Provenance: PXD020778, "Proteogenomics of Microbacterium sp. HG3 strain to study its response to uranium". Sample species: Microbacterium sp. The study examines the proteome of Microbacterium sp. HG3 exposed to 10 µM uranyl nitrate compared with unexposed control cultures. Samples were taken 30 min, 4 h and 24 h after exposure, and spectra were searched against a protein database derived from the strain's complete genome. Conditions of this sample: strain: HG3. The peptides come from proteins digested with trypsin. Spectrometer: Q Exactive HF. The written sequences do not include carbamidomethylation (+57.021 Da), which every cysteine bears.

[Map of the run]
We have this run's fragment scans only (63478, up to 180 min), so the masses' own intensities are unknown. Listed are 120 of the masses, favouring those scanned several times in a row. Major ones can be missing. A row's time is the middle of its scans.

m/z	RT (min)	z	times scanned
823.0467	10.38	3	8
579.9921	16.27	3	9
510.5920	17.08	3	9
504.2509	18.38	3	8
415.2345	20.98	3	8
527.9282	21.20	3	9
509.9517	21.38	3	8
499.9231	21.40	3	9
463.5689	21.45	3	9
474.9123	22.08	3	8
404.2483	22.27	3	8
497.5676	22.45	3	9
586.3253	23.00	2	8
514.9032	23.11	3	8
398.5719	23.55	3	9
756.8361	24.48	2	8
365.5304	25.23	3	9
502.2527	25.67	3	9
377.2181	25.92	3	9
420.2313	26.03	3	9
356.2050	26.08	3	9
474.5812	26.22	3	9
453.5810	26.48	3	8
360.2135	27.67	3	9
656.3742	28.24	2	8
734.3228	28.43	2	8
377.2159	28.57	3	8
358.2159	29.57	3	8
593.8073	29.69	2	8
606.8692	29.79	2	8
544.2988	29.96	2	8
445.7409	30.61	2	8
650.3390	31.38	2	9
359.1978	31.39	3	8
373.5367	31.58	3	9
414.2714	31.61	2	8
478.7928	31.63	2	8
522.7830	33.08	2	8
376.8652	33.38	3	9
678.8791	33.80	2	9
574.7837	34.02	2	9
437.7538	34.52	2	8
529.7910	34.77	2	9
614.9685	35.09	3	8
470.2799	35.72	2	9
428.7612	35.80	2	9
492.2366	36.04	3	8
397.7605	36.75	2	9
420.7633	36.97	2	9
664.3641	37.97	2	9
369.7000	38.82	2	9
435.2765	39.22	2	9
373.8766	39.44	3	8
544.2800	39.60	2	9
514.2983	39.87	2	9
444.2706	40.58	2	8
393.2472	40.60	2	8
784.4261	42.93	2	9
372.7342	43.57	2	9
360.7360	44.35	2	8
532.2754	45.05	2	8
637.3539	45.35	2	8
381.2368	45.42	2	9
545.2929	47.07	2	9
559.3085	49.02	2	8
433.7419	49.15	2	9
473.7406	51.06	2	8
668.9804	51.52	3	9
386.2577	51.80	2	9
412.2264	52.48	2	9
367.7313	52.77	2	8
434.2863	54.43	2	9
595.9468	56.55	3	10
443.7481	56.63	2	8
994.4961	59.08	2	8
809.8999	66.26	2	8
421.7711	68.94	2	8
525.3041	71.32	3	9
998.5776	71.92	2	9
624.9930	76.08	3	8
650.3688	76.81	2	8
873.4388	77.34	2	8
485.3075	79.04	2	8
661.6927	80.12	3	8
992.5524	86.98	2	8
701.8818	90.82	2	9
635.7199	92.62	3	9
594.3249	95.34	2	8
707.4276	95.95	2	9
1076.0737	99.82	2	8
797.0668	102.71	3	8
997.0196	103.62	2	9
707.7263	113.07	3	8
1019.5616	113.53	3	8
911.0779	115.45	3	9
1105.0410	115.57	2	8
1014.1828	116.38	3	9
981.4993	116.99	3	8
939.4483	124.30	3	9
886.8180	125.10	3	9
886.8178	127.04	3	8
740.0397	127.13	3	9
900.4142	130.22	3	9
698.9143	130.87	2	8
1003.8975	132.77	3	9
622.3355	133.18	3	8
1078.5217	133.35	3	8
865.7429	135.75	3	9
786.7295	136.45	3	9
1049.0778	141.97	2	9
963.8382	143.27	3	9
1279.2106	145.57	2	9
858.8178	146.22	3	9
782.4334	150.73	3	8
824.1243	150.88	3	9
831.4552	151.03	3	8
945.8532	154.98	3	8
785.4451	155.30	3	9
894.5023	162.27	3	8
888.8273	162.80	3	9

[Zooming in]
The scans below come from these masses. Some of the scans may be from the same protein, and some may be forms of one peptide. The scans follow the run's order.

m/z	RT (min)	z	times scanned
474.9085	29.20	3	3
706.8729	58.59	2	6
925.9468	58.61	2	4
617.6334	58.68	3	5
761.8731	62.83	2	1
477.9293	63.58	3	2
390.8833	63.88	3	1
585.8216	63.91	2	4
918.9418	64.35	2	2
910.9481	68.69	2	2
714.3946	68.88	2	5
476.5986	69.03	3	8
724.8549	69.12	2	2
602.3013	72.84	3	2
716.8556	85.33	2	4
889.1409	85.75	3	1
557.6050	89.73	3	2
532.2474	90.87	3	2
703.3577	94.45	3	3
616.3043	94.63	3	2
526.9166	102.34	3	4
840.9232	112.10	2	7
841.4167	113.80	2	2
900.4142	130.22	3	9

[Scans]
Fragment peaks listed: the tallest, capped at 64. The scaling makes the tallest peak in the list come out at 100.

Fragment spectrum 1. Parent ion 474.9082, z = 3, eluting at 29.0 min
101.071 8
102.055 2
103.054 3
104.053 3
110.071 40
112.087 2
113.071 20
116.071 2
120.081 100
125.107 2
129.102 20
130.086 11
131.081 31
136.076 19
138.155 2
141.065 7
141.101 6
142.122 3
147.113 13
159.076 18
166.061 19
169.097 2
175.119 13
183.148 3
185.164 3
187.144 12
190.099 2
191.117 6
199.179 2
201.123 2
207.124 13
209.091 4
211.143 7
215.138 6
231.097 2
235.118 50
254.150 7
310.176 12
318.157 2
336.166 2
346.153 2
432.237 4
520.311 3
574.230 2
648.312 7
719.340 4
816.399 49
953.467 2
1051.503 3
Peak annotations:
175.119 → y1
432.237 → y3
648.312 → y5
719.340 → y6
816.399 → y7
953.467 → y8
159.076 → b2
141.065 → b2-H2O
254.150 → b3-H2O
131.081 → a2
318.157 → internal TPH-H2O
336.166 → internal TPH
110.071 → Imm-H
112.087 → Imm-R-NH3
Best hit: GTLTPHPASQ(deam)WAR (probable, 95%)
Source protein: DUF6421 family protein (PWF71_14040, A0AAJ6AMQ6, Microbacterium maritypicum)

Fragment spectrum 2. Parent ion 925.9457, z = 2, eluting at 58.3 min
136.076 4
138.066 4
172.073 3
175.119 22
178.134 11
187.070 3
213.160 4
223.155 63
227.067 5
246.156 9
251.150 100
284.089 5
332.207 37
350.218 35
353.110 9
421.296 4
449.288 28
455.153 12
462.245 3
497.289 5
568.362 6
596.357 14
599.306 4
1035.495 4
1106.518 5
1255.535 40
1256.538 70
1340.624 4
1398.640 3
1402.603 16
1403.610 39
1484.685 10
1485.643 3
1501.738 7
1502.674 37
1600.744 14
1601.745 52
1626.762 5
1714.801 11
Peak annotations:
175.119 → y1
1255.535 → y11
1402.603 → y12
1600.744 → y14
251.150 → b2
350.218 → b3
449.288 → b4
596.357 → b5
332.207 → b3-H2O
223.155 → a2
568.362 → a5
172.073 → internal NG
213.160 → internal LV
136.076 → Imm-Y
Best hit: HLVVFPMYTQNGSSDR (probable, 90%)
Source protein: DUF6421 family protein (PWF71_14040, A0AAJ6AMQ6, Microbacterium maritypicum)

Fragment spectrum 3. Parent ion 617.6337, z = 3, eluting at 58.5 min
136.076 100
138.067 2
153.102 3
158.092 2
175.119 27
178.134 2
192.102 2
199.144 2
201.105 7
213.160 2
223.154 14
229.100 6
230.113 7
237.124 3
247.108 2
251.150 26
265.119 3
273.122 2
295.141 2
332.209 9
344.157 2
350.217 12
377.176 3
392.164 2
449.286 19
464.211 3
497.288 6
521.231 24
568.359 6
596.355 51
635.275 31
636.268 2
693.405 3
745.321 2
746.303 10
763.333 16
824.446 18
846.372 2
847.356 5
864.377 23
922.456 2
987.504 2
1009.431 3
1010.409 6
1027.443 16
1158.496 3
Same neutral mass as scan 2, in a different charge state and at about the same time. Recurring here: that scan's b2, b3, b4, b5 and y1.
Peak annotations:
175.119 → y1
377.176 → y3
464.211 → y4
521.231 → y5
635.275 → y6
763.333 → y7
864.377 → y8
1027.443 → y9
1158.496 → y10
251.150 → b2
350.217 → b3
449.286 → b4
596.355 → b5
693.405 → b6
824.446 → b7
987.504 → b8
158.092 → y1-NH3
273.122 → y2-NH3
745.321 → y7-H2O
746.303 → y7-NH3
846.372 → y8-H2O
847.356 → y8-NH3
1009.431 → y9-H2O
1010.409 → y9-NH3
332.209 → b3-H2O
223.154 → a2
568.359 → a5
199.144 → internal VV
201.105 → internal PM-CO
213.160 → internal LV
229.100 → internal PM
230.113 → internal TQ
237.124 → internal YT-CO
247.108 → internal YT-H2O
265.119 → internal YT
344.157 → internal TQN
392.164 → internal PMY
136.076 → Imm-Y
Best hit: HLVVFPMYTQNGSSDR (confident, 99%)
Source protein: DUF6421 family protein (PWF71_14040, A0AAJ6AMQ6, Microbacterium maritypicum)

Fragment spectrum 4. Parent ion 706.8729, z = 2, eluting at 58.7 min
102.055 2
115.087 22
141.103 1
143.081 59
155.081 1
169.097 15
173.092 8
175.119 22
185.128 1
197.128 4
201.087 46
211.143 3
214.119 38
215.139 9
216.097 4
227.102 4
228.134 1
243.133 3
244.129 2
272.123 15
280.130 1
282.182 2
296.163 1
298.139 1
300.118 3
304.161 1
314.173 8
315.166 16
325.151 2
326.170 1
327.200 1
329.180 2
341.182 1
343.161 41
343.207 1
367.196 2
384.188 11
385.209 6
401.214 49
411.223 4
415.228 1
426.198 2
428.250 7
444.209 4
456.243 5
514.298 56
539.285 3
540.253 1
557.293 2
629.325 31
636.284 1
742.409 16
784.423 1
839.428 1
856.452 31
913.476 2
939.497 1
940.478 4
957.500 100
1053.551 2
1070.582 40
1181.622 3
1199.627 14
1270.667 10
Peak annotations:
175.119 → y1
304.161 → y2
401.214 → y3
514.298 → y4
629.325 → y5
742.409 → y6
856.452 → y7
957.500 → y8
1070.582 → y9
1199.627 → y10
1270.667 → y11
143.081 → b2
214.119 → b3
343.161 → b4
456.243 → b5
557.293 → b6
784.423 → b8
384.188 → y3-NH3
839.428 → y7-NH3
939.497 → y8-H2O
940.478 → y8-NH3
1053.551 → y9-NH3
1181.622 → y10-H2O
325.151 → b4-H2O
539.285 → b6-H2O
115.087 → a2
315.166 → a4
428.250 → a5
173.092 → internal AE-CO
197.128 → internal IT-H2O
201.087 → internal AE
211.143 → internal LP
215.139 → internal IT
216.097 → internal TN
227.102 → internal PE
228.134 → internal NL
243.133 → internal EI
272.123 → internal AAE
296.163 → internal AEI-H2O
314.173 → internal AEI
326.170 → internal DLP
329.180 → internal ITN
385.209 → internal AAEI
444.209 → internal TNLD
102.055 → Imm-E
Best hit: AAAEITNLDLPER (confident, 99%)
Source protein: DUF6421 family protein (PWF71_14040, A0AAJ6AMQ6, Microbacterium maritypicum)

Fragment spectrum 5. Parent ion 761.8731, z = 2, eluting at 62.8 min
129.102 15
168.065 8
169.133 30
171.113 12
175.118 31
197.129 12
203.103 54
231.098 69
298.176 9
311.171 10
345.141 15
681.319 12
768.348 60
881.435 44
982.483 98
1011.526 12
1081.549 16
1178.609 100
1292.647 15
Peak annotations:
175.118 → y1
681.319 → y5
768.348 → y6
881.435 → y7
982.483 → y8
1081.549 → y9
1178.609 → y10
1292.647 → y11
231.098 → b2
345.141 → b3
203.103 → a2
169.133 → internal PV-CO
197.129 → internal PV
298.176 → internal PVT
311.171 → internal NPV
Best hit: TENPVTLSETFER (confident, 99%)
Source protein: Magnesium transport protein CorA (corA, A0AAJ5VAY1, Microbacterium maritypicum)

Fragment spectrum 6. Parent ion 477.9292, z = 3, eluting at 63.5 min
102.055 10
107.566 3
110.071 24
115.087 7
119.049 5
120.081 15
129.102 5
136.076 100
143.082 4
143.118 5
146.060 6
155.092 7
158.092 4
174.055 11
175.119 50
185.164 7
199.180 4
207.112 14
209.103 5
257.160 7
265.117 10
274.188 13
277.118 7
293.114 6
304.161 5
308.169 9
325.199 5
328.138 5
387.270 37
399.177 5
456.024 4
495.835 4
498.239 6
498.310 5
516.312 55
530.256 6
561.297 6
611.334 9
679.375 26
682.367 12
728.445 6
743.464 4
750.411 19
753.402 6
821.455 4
Peak annotations:
175.119 → y1
274.188 → y2
387.270 → y3
516.312 → y4
679.375 → y5
750.411 → y6
821.455 → y7
308.169 → b3
498.239 → b4
611.334 → b5
682.367 → b6
753.402 → b7
158.092 → y1-NH3
257.160 → y2-NH3
498.310 → y4-H2O
143.118 → a2
115.087 → internal AA-CO
143.082 → internal AA
209.103 → internal AH
265.117 → internal YE-CO
293.114 → internal YE
328.138 → internal HW(kyn)
399.177 → internal AHW(kyn)
102.055 → Imm-E
110.071 → Imm-H
136.076 → Imm-Y
Best hit: VAHW(kyn)LAAYELVR (probable, 90%)
Source protein: DUF6421 family protein (PWF71_14040, A0AAJ6AMQ6, Microbacterium maritypicum)

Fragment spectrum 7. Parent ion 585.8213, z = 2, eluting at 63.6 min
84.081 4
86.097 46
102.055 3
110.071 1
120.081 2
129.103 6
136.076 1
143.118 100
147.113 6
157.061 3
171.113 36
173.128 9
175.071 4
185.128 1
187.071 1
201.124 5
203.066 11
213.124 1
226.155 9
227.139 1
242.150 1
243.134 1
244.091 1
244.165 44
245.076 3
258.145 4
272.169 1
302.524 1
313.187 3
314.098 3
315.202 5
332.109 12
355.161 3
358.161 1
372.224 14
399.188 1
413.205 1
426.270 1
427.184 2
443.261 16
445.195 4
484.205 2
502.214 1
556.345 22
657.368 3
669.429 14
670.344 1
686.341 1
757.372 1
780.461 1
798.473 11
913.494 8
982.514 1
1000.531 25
Peak annotations:
147.113 → y1
244.165 → y2
315.202 → y3
372.224 → y4
443.261 → y5
556.345 → y6
669.429 → y7
798.473 → y8
913.494 → y9
1000.531 → y10
171.113 → b2
258.145 → b3
502.214 → b5
129.103 → y1-H2O
226.155 → y2-H2O
227.139 → y2-NH3
780.461 → y8-H2O
982.514 → y10-H2O
355.161 → b4-H2O
484.205 → b5-H2O
143.118 → a2
173.128 → internal LS-CO
175.071 → internal SD-CO
185.128 → internal LA
201.124 → internal LS
203.066 → internal SD
242.150 → internal LAG
243.134 → internal EI
245.076 → internal DE
313.187 → internal LAGA
314.098 → internal SDE-H2O
332.109 → internal SDE
358.161 → internal DEI
445.195 → internal LSDE
84.081 → Imm-K-NH3
86.097 → Imm-L/I
102.055 → Imm-E
Best hit: GLSDEILAGAPK (confident, 99%)
Source protein: DUF6421 family protein (PWF71_14040, A0AAJ6AMQ6, Microbacterium maritypicum)

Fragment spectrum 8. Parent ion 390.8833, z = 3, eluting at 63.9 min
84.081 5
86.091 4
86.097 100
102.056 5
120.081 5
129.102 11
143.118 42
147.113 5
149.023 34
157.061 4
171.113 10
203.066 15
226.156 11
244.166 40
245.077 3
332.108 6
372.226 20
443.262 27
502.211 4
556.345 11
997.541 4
Same neutral mass as scan 7, in a different charge state and at about the same time. Recurring here: scan 7's b2, b5, y1, y2, y4, y5 and y6.
Peak annotations:
147.113 → y1
244.166 → y2
372.226 → y4
443.262 → y5
556.345 → y6
171.113 → b2
502.211 → b5
129.102 → y1-H2O
226.156 → y2-H2O
143.118 → a2
203.066 → internal SD
245.077 → internal DE
332.108 → internal SDE
84.081 → Imm-K-NH3
86.097 → Imm-L/I
102.056 → Imm-E
Best hit: GLSDEILAGAPK (confident, 99%)
Source protein: DUF6421 family protein (PWF71_14040, A0AAJ6AMQ6, Microbacterium maritypicum)

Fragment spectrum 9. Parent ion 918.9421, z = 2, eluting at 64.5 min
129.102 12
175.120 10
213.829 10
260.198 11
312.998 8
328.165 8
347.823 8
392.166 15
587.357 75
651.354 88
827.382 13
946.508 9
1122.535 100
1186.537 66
Peak annotations:
260.198 → y2
651.354 → y5
827.382 → b7
1186.537 → b10
129.102 → y1-H2O
587.357 → y5-CH4SO
946.508 → y8-CH4SO
1122.535 → b10-CH4SO
392.166 → internal PFM(ox)
Best hit: THM(ox)RGDLPFDPFM(ox)IK (possible, 60%)
Source protein: DUF6421 family protein (PWF71_14040, A0AAJ6AMQ6, Microbacterium maritypicum), if the peptide is right

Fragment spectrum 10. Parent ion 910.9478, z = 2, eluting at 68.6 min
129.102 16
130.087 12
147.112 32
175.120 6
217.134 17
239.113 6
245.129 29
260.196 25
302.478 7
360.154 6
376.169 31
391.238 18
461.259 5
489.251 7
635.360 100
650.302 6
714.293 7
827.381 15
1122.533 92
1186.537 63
Peak annotations:
147.112 → y1
260.196 → y2
391.238 → y3
635.360 → y5
239.113 → b2
714.293 → b6
827.381 → b7
1186.537 → b10
129.102 → y1-H2O
130.087 → y1-NH3
489.251 → y8-NH3++
650.302 → b6-CH4SO
1122.533 → b10-CH4SO
217.134 → internal PF-CO
245.129 → internal PF
360.154 → internal PFD
376.169 → internal PFM
Best hit: THM(ox)RGDLPFDPFMIK (confident, 99%)
Source protein: DUF6421 family protein (PWF71_14040, A0AAJ6AMQ6, Microbacterium maritypicum)

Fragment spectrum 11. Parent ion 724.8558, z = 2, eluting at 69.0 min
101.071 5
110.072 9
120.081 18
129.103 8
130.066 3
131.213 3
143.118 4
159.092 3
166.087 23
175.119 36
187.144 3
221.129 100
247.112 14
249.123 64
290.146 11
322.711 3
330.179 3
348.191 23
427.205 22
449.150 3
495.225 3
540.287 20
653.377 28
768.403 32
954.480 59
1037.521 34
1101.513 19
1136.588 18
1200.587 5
Peak annotations:
175.119 → y1
290.146 → y2
427.205 → y3
540.287 → y4
653.377 → y5
768.403 → y6
954.480 → y7
1101.513 → y8
1200.587 → y9
249.123 → b2
348.191 → b3
495.225 → b4
1037.521 → y8-CH4SO
1136.588 → y9-CH4SO
330.179 → b3-H2O
221.129 → a2
247.112 → internal VM(ox)
449.150 → internal M(ox)WD
110.072 → Imm-H
120.081 → Imm-F
159.092 → Imm-W
Best hit: TFVM(ox)WDIIHDR (likely, 75%); or TFVM(ox)WDLIHDR (unlikely, 25%)
These differ only by I and L, which have the same mass.
Source protein: DUF6421 family protein (PWF71_14040, A0AAJ6AMQ6, Microbacterium maritypicum)

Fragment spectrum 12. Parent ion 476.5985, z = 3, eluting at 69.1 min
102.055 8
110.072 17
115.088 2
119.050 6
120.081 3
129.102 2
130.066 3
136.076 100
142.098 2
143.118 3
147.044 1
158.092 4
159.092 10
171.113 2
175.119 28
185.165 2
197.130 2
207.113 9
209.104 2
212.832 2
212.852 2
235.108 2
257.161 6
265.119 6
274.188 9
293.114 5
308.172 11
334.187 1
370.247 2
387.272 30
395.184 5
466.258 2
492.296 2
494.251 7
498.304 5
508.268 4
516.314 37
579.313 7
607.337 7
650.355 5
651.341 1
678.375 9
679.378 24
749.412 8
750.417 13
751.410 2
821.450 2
Against scan 6, the neutral mass is about 3.99 Da lighter. Recurring here: scan 6's b3, y1, y2, y3, y4, y5, y6 and y7. Moved by the same mass: that scan's b4 to 494.251, b5 to 607.337, b6 to 678.375, b7 to 749.412.
Peak annotations:
175.119 → y1
274.188 → y2
387.272 → y3
516.314 → y4
679.378 → y5
750.417 → y6
821.450 → y7
171.113 → b2
308.172 → b3
494.251 → b4
607.337 → b5
678.375 → b6
749.412 → b7
158.092 → y1-NH3
257.161 → y2-NH3
370.247 → y3-NH3
498.304 → y4-H2O
143.118 → a2
466.258 → a4
207.113 → internal AY-CO
209.104 → internal AH
235.108 → internal AY
265.119 → internal YE-CO
293.114 → internal YE
395.184 → internal AHW
508.268 → internal AHWL
102.055 → Imm-E
110.072 → Imm-H
136.076 → Imm-Y
159.092 → Imm-W
Best hit: VAHWLAAYELVR (confident, 99%)
Source protein: DUF6421 family protein (PWF71_14040, A0AAJ6AMQ6, Microbacterium maritypicum)

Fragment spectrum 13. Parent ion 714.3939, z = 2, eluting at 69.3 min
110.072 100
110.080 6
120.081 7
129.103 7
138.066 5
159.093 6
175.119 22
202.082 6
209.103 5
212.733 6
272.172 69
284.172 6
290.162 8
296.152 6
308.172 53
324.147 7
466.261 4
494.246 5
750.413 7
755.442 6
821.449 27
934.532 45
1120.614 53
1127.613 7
The same neutral mass as scan 12, at another charge and at about the same time. Shared peaks include scan 12's b3, b4, y1, y6 and y7.
Peak annotations:
175.119 → y1
750.413 → y6
821.449 → y7
934.532 → y8
1120.614 → y9
308.172 → b3
494.246 → b4
290.162 → b3-H2O
209.103 → internal AH
296.152 → internal HW-CO
324.147 → internal HW
110.072 → Imm-H
159.093 → Imm-W
Best hit: VAHWLAAYELVR (probable, 90%)
Source protein: DUF6421 family protein (PWF71_14040, A0AAJ6AMQ6, Microbacterium maritypicum)

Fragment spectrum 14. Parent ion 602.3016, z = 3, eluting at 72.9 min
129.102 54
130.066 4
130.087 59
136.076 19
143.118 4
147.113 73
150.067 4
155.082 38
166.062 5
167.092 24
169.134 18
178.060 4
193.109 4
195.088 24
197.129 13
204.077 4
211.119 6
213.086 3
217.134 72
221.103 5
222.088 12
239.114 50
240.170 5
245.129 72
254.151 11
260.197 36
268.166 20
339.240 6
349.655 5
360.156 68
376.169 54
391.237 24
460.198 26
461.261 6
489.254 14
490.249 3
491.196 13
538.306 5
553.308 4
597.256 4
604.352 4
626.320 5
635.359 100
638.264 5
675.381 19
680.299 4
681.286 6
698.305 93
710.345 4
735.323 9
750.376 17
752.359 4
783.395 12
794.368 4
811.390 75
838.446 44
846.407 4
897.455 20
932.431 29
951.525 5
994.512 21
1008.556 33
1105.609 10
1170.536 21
Relative to scan 10, the neutral mass is about 16.00 Da lighter. Shared peaks include that scan's b2, y1, y2, y3 and y5. Shifted by that mass: scan 10's b6 to 698.305, b7 to 811.390, b10 to 1170.536.
Peak annotations:
147.113 → y1
260.197 → y2
391.237 → y3
538.306 → y4
635.359 → y5
897.455 → y7
994.512 → y8
239.114 → b2
698.305 → b6
349.655 → b6++
811.390 → b7
1170.536 → b10
129.102 → y1-H2O
130.087 → y1-NH3
221.103 → b2-H2O
680.299 → b6-H2O
794.368 → b7-NH3
211.119 → a2
783.395 → a7
213.086 → internal DP
217.134 → internal PF-CO
245.129 → internal PF
360.156 → internal PFD
376.169 → internal PFM
460.198 → internal MRGD
489.254 → internal PFMI
491.196 → internal DPFM
Best hit: THMRGDLPFDPFMIK (confident, 99%)
Source protein: DUF6421 family protein (PWF71_14040, A0AAJ6AMQ6, Microbacterium maritypicum)
Probably co-isolated: VPGIYATGWIK (2+), giving b2 197.129, b3 254.151, y6 675.381, y7 838.446, y8 951.525, y9 1008.556, y10 1105.609

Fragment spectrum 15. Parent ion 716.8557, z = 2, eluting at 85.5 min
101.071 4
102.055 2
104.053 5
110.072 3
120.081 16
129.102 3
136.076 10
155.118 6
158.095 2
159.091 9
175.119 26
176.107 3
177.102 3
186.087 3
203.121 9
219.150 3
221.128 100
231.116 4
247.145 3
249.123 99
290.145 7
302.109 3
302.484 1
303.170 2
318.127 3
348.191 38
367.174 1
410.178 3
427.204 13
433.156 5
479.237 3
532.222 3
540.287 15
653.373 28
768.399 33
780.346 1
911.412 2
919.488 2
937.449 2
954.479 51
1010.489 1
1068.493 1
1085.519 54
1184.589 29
Peak annotations:
175.119 → y1
290.145 → y2
427.204 → y3
540.287 → y4
653.373 → y5
768.399 → y6
954.479 → y7
1085.519 → y8
1184.589 → y9
249.123 → b2
348.191 → b3
479.237 → b4
780.346 → b6
410.178 → y3-NH3
937.449 → y7-NH3
1068.493 → y8-NH3
231.116 → b2-H2O
221.128 → a2
219.150 → internal FV-CO
247.145 → internal FV
318.127 → internal MW
433.156 → internal MWD
532.222 → internal VMWD
104.053 → Imm-M
110.072 → Imm-H
120.081 → Imm-F
159.091 → Imm-W
Best hit: TFVMWDIIHDR (likely, 75%); or TFVMWDLIHDR (unlikely, 25%)
These differ only by I and L, which have the same mass.
Source protein: DUF6421 family protein (PWF71_14040, A0AAJ6AMQ6, Microbacterium maritypicum)

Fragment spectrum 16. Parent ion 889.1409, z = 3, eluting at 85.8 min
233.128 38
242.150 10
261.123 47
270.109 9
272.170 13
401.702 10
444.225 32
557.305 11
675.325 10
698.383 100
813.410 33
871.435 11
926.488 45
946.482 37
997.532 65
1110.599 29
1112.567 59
Peak annotations:
272.170 → y2
698.383 → y6
813.410 → y7
926.488 → y8
997.532 → y9
1110.599 → y10
1112.567 → b13
242.150 → internal QL
444.225 → internal PAFQ
557.305 → internal PAFQL
Best hit: KAQSAGSSPLGGAPAFQLAIDPESLPR (probable, 90%)

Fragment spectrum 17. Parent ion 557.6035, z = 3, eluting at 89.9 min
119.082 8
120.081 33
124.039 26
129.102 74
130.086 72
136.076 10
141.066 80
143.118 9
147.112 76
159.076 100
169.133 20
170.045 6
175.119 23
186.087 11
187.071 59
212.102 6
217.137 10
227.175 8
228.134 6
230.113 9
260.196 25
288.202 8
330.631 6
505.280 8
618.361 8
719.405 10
Peak annotations: none made
Best hit: no peptide assigned

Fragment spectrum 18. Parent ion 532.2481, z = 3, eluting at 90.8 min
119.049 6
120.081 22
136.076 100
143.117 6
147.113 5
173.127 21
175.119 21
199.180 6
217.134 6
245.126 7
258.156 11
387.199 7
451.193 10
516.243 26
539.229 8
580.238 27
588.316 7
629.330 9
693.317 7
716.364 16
Peak annotations:
175.119 → y1
451.193 → y3
580.238 → y4
693.317 → y5
539.229 → b4
258.156 → y2-CH4SO
387.199 → y3-CH4SO
588.316 → b5-CH4SO
217.134 → internal PF-CO
245.126 → internal PF
120.081 → Imm-F
136.076 → Imm-Y
Best hit: M(ox)PFFLYSLEEM(ox)R (probable, 90%)
Source protein: DUF6421 family protein (PWF71_14040, A0AAJ6AMQ6, Microbacterium maritypicum)

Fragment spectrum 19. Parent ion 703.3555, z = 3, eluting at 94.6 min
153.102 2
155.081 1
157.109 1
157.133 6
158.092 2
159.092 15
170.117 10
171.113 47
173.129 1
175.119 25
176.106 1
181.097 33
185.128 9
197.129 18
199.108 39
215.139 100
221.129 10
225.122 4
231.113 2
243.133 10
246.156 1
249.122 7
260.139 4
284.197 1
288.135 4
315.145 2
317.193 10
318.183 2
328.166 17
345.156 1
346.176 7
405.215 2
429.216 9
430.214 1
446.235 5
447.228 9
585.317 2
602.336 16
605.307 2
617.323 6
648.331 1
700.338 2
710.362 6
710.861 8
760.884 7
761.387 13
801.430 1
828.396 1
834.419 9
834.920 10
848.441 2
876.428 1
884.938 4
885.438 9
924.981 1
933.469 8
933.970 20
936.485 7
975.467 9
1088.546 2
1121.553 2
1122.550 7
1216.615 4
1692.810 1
Peak annotations:
175.119 → y1
246.156 → y2
317.193 → y3
446.235 → y4
602.336 → y5
617.323 → y11++
710.362 → y12++
760.884 → y13++
834.419 → y14++
884.938 → y15++
933.469 → y16++
243.133 → b2
157.109 → y1-H2O
158.092 → y1-NH3
585.317 → y5-NH3
700.338 → y6-NH3
828.396 → y7-NH3
975.467 → y8-NH3
1088.546 → y9-NH3
1216.615 → y11-NH3
876.428 → y15-NH3++
225.122 → b2-H2O
215.139 → a2
157.133 → internal AI-CO
171.113 → internal PT-CO
181.097 → internal PT-H2O
185.128 → internal AI
199.108 → internal PT
221.129 → internal TF-CO
231.113 → internal TF-H2O
249.122 → internal TF
260.139 → internal TW-CO
288.135 → internal TW
315.145 → internal WGA
328.166 → internal PTF-H2O
345.156 → internal TWG
346.176 → internal PTF
159.092 → Imm-W
710.861 → y12++ isotope
834.920 → y14++ isotope
Best hit: EIPTFTWGAIFQDREAAR (confident, 99%)
Source protein: a variant or close relative of DUF6421 family protein (PWF71_14040, A0AAJ6AMQ6, Microbacterium maritypicum)

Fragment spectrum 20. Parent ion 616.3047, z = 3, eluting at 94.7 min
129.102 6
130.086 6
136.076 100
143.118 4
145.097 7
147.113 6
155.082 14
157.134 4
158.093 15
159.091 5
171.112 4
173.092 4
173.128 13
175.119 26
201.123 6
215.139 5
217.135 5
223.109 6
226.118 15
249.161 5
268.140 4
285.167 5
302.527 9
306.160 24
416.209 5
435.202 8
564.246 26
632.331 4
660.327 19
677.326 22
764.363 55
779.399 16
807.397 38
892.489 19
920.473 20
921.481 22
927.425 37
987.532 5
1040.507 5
Peak annotations:
175.119 → y1
306.160 → y2
435.202 → y3
564.246 → y4
677.326 → y5
764.363 → y6
927.425 → y7
1040.507 → y8
285.167 → b2
416.209 → b3
660.327 → b5
807.397 → b6
920.473 → b7
158.093 → y1-NH3
268.140 → b2-NH3
632.331 → a5
779.399 → a6
892.489 → a7
173.128 → internal SL-CO
201.123 → internal SL
136.076 → Imm-Y
921.481 → b7 isotope
Best hit: QRMPFFLYSLEEMR (confident, 99%)
Source protein: DUF6421 family protein (PWF71_14040, A0AAJ6AMQ6, Microbacterium maritypicum)

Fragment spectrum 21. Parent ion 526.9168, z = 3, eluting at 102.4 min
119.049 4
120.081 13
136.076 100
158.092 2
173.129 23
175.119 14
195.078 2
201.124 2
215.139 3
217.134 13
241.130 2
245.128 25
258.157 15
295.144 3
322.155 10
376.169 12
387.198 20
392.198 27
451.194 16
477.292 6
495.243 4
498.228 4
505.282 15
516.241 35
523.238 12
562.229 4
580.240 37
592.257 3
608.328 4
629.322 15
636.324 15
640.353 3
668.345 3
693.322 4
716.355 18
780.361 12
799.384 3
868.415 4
Relative to scan 18, the neutral mass is about 15.99 Da lighter. The peaks in common include scan 18's y1, y3, y4 and y5. Shifted by that mass: scan 18's b4 to 523.238.
Peak annotations:
175.119 → y1
322.155 → y2
451.194 → y3
580.240 → y4
693.322 → y5
780.361 → y6
376.169 → b3
523.238 → b4
636.324 → b5
799.384 → b6
158.092 → y1-NH3
258.157 → y2-CH4SO
387.198 → y3-CH4SO
516.241 → y4-CH4SO
562.229 → y4-H2O
629.322 → y5-CH4SO
716.355 → y6-CH4SO
868.415 → b7-H2O
495.243 → a4
608.328 → a5
173.129 → internal SL-CO
201.124 → internal SL
217.134 → internal PF-CO
245.128 → internal PF
295.144 → internal FF
392.198 → internal PFF
505.282 → internal PFFL
668.345 → internal PFFLY
120.081 → Imm-F
136.076 → Imm-Y
Best hit: MPFFLYSLEEM(ox)R (confident, 99%)
Source protein: DUF6421 family protein (PWF71_14040, A0AAJ6AMQ6, Microbacterium maritypicum)

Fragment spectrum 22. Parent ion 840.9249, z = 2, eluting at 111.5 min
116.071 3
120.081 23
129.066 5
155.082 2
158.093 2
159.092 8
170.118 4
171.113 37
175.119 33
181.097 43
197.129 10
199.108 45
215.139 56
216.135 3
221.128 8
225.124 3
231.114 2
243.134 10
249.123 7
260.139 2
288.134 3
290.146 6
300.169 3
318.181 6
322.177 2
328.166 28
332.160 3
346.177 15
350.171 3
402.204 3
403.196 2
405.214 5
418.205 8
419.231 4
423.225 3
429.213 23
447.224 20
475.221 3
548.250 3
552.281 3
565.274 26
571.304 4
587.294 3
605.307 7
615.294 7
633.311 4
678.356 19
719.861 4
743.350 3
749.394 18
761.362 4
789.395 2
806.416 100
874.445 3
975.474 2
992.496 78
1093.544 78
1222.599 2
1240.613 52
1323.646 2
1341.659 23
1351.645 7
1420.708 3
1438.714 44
Compared with scan 19, the neutral mass is about 427.21 Da lighter. The peaks in common include that scan's b2 and y1. Moved by the same mass, divided by the ion's charge: that scan's y16++ to 719.861 (y12++ here).
Peak annotations:
175.119 → y1
290.146 → y2
418.205 → y3
565.274 → y4
678.356 → y5
749.394 → y6
806.416 → y7
992.496 → y8
1093.544 → y9
1240.613 → y10
1341.659 → y11
1438.714 → y12
719.861 → y12++
243.134 → b2
158.093 → y1-NH3
548.250 → y4-NH3
789.395 → y7-NH3
975.474 → y8-NH3
1222.599 → y10-H2O
1323.646 → y11-H2O
1420.708 → y12-H2O
225.124 → b2-H2O
322.177 → b3-H2O
423.225 → b4-H2O
215.139 → a2
129.066 → internal GA
171.113 → internal PT-CO
181.097 → internal PT-H2O
199.108 → internal PT
221.128 → internal TF-CO
231.114 → internal TF-H2O
249.123 → internal TF
260.139 → internal TW-CO
288.134 → internal TW
328.166 → internal PTF-H2O
332.160 → internal TFT-H2O
346.177 → internal PTF
350.171 → internal TFT
447.224 → internal PTFT
120.081 → Imm-F
159.092 → Imm-W
Best hit: EIPTFTWGAIFQDR (confident, 99%)
Source protein: a variant or close relative of DUF6421 family protein (PWF71_14040, A0AAJ6AMQ6, Microbacterium maritypicum)

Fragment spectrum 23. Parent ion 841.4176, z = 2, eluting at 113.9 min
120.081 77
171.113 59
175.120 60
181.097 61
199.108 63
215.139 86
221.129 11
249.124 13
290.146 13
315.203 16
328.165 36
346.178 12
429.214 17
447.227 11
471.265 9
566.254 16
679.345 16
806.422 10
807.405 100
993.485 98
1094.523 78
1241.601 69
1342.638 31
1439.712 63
Against scan 22, this peptide measures about 0.99 Da heavier. The peaks in common include scan 22's y1 and y2. Moved by the same mass: scan 22's y4 to 566.254, y5 to 679.345, y7 to 807.405, y8 to 993.485, y9 to 1094.523.
Peak annotations:
175.120 → y1
290.146 → y2
566.254 → y4
679.345 → y5
807.405 → y7
993.485 → y8
1094.523 → y9
1241.601 → y10
1342.638 → y11
1439.712 → y12
215.139 → a2
171.113 → internal PT-CO
181.097 → internal PT-H2O
199.108 → internal PT
221.129 → internal TF-CO
249.124 → internal TF
328.165 → internal PTF-H2O
346.178 → internal PTF
447.227 → internal PTFT
120.081 → Imm-F
Best hit: EIPTFTWGAIFQ(deam)DR (confident, 98%)
Source protein: a variant or close relative of DUF6421 family protein (PWF71_14040, A0AAJ6AMQ6, Microbacterium maritypicum)

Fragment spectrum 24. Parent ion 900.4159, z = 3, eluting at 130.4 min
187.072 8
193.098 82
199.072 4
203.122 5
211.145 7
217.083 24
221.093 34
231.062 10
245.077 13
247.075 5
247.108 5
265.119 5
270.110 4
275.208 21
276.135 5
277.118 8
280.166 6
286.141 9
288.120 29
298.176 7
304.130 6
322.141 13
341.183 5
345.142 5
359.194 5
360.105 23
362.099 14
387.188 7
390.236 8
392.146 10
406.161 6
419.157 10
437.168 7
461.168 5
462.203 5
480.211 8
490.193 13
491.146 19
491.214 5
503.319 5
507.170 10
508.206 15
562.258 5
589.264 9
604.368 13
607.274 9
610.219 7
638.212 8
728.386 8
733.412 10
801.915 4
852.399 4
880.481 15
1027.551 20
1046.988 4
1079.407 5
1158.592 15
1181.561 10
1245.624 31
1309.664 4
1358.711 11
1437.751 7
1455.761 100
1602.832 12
Peak annotations:
275.208 → y2
390.236 → y3
503.319 → y4
604.368 → y5
733.412 → y6
880.481 → y7
1027.551 → y8
1158.592 → y9
1245.624 → y10
1358.711 → y11
1455.761 → y12
728.386 → y12++
1602.832 → y13
801.915 → y13++
1046.988 → y17++
221.093 → b2
322.141 → b3
437.168 → b4
508.206 → b5
607.274 → b6
1437.751 → y12-H2O
304.130 → b3-H2O
419.157 → b4-H2O
490.193 → b5-H2O
589.264 → b6-H2O
1079.407 → b10-H2O
193.098 → a2
480.211 → a5
187.072 → internal DA
199.072 → internal TD-H2O
211.145 → internal PL
217.083 → internal TD
231.062 → internal DD
245.077 → internal DE
247.075 → internal MD
247.108 → internal YT-H2O
265.119 → internal YT
270.110 → internal TDA-H2O
277.118 → internal EF
280.166 → internal PLS-H2O
286.141 → internal DAV
288.120 → internal TDA
298.176 → internal PLS
360.105 → internal DDE
387.188 → internal TDAV
392.146 → internal DEF
461.168 → internal VMDD
491.146 → internal MDDE
507.170 → internal DDEF
Best hit: GYTDAVMDDEFPLSMFFETLDKK (confident, 99%)
Source protein: DUF6421 family protein (PWF71_14040, A0AAJ6AMQ6, Microbacterium maritypicum)

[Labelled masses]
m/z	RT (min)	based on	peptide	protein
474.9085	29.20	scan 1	GTLTPHPASQ(deam)WAR	DUF6421 family protein (A0AAJ6AMQ6)
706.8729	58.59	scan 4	AAAEITNLDLPER	DUF6421 family protein (A0AAJ6AMQ6)
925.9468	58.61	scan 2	HLVVFPMYTQNGSSDR	DUF6421 family protein (A0AAJ6AMQ6)
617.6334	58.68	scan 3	HLVVFPMYTQNGSSDR	DUF6421 family protein (A0AAJ6AMQ6)
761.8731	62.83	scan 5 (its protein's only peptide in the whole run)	TENPVTLSETFER	corA (rests on one peptide)
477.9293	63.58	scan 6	VAHW(kyn)LAAYELVR	DUF6421 family protein (A0AAJ6AMQ6)
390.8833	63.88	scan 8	GLSDEILAGAPK	DUF6421 family protein (A0AAJ6AMQ6)
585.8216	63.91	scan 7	GLSDEILAGAPK	DUF6421 family protein (A0AAJ6AMQ6)
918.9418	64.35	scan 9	THM(ox)RGDLPFDPFM(ox)IK (uncertain)	DUF6421 family protein (A0AAJ6AMQ6), if the peptide is right
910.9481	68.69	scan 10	THM(ox)RGDLPFDPFMIK	DUF6421 family protein (A0AAJ6AMQ6)
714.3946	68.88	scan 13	VAHWLAAYELVR	DUF6421 family protein (A0AAJ6AMQ6)
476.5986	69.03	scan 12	VAHWLAAYELVR	DUF6421 family protein (A0AAJ6AMQ6)
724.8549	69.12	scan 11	TFVM(ox)WDIIHDR (I or L uncertain)	DUF6421 family protein (A0AAJ6AMQ6)
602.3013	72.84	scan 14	THMRGDLPFDPFMIK	DUF6421 family protein (A0AAJ6AMQ6)
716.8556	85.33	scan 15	TFVMWDIIHDR (I or L uncertain)	DUF6421 family protein (A0AAJ6AMQ6)
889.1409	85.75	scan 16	KAQSAGSSPLGGAPAFQLAIDPESLPR	-
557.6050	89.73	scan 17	unknown	-
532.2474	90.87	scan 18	M(ox)PFFLYSLEEM(ox)R	DUF6421 family protein (A0AAJ6AMQ6)
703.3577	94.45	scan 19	EIPTFTWGAIFQDREAAR	a variant or close relative of DUF6421 family protein (A0AAJ6AMQ6)
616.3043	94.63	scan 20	QRMPFFLYSLEEMR	DUF6421 family protein (A0AAJ6AMQ6)
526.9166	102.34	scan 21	MPFFLYSLEEM(ox)R	DUF6421 family protein (A0AAJ6AMQ6)
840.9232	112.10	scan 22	EIPTFTWGAIFQDR	a variant or close relative of DUF6421 family protein (A0AAJ6AMQ6)
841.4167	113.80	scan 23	EIPTFTWGAIFQ(deam)DR	a variant or close relative of DUF6421 family protein (A0AAJ6AMQ6)
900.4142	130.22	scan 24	GYTDAVMDDEFPLSMFFETLDKK	DUF6421 family protein (A0AAJ6AMQ6)

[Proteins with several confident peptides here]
- Scans 1, 2, 3, 4, 6, 7, 8, 10, 11, 12, 13, 14, 15, 18, 19, 20, 21, 22, 23 and 24: 12 peptides of DUF6421 family protein (PWF71_14040, A0AAJ6AMQ6, Microbacterium maritypicum) or of its close relatives. Scan 9 may belong here too.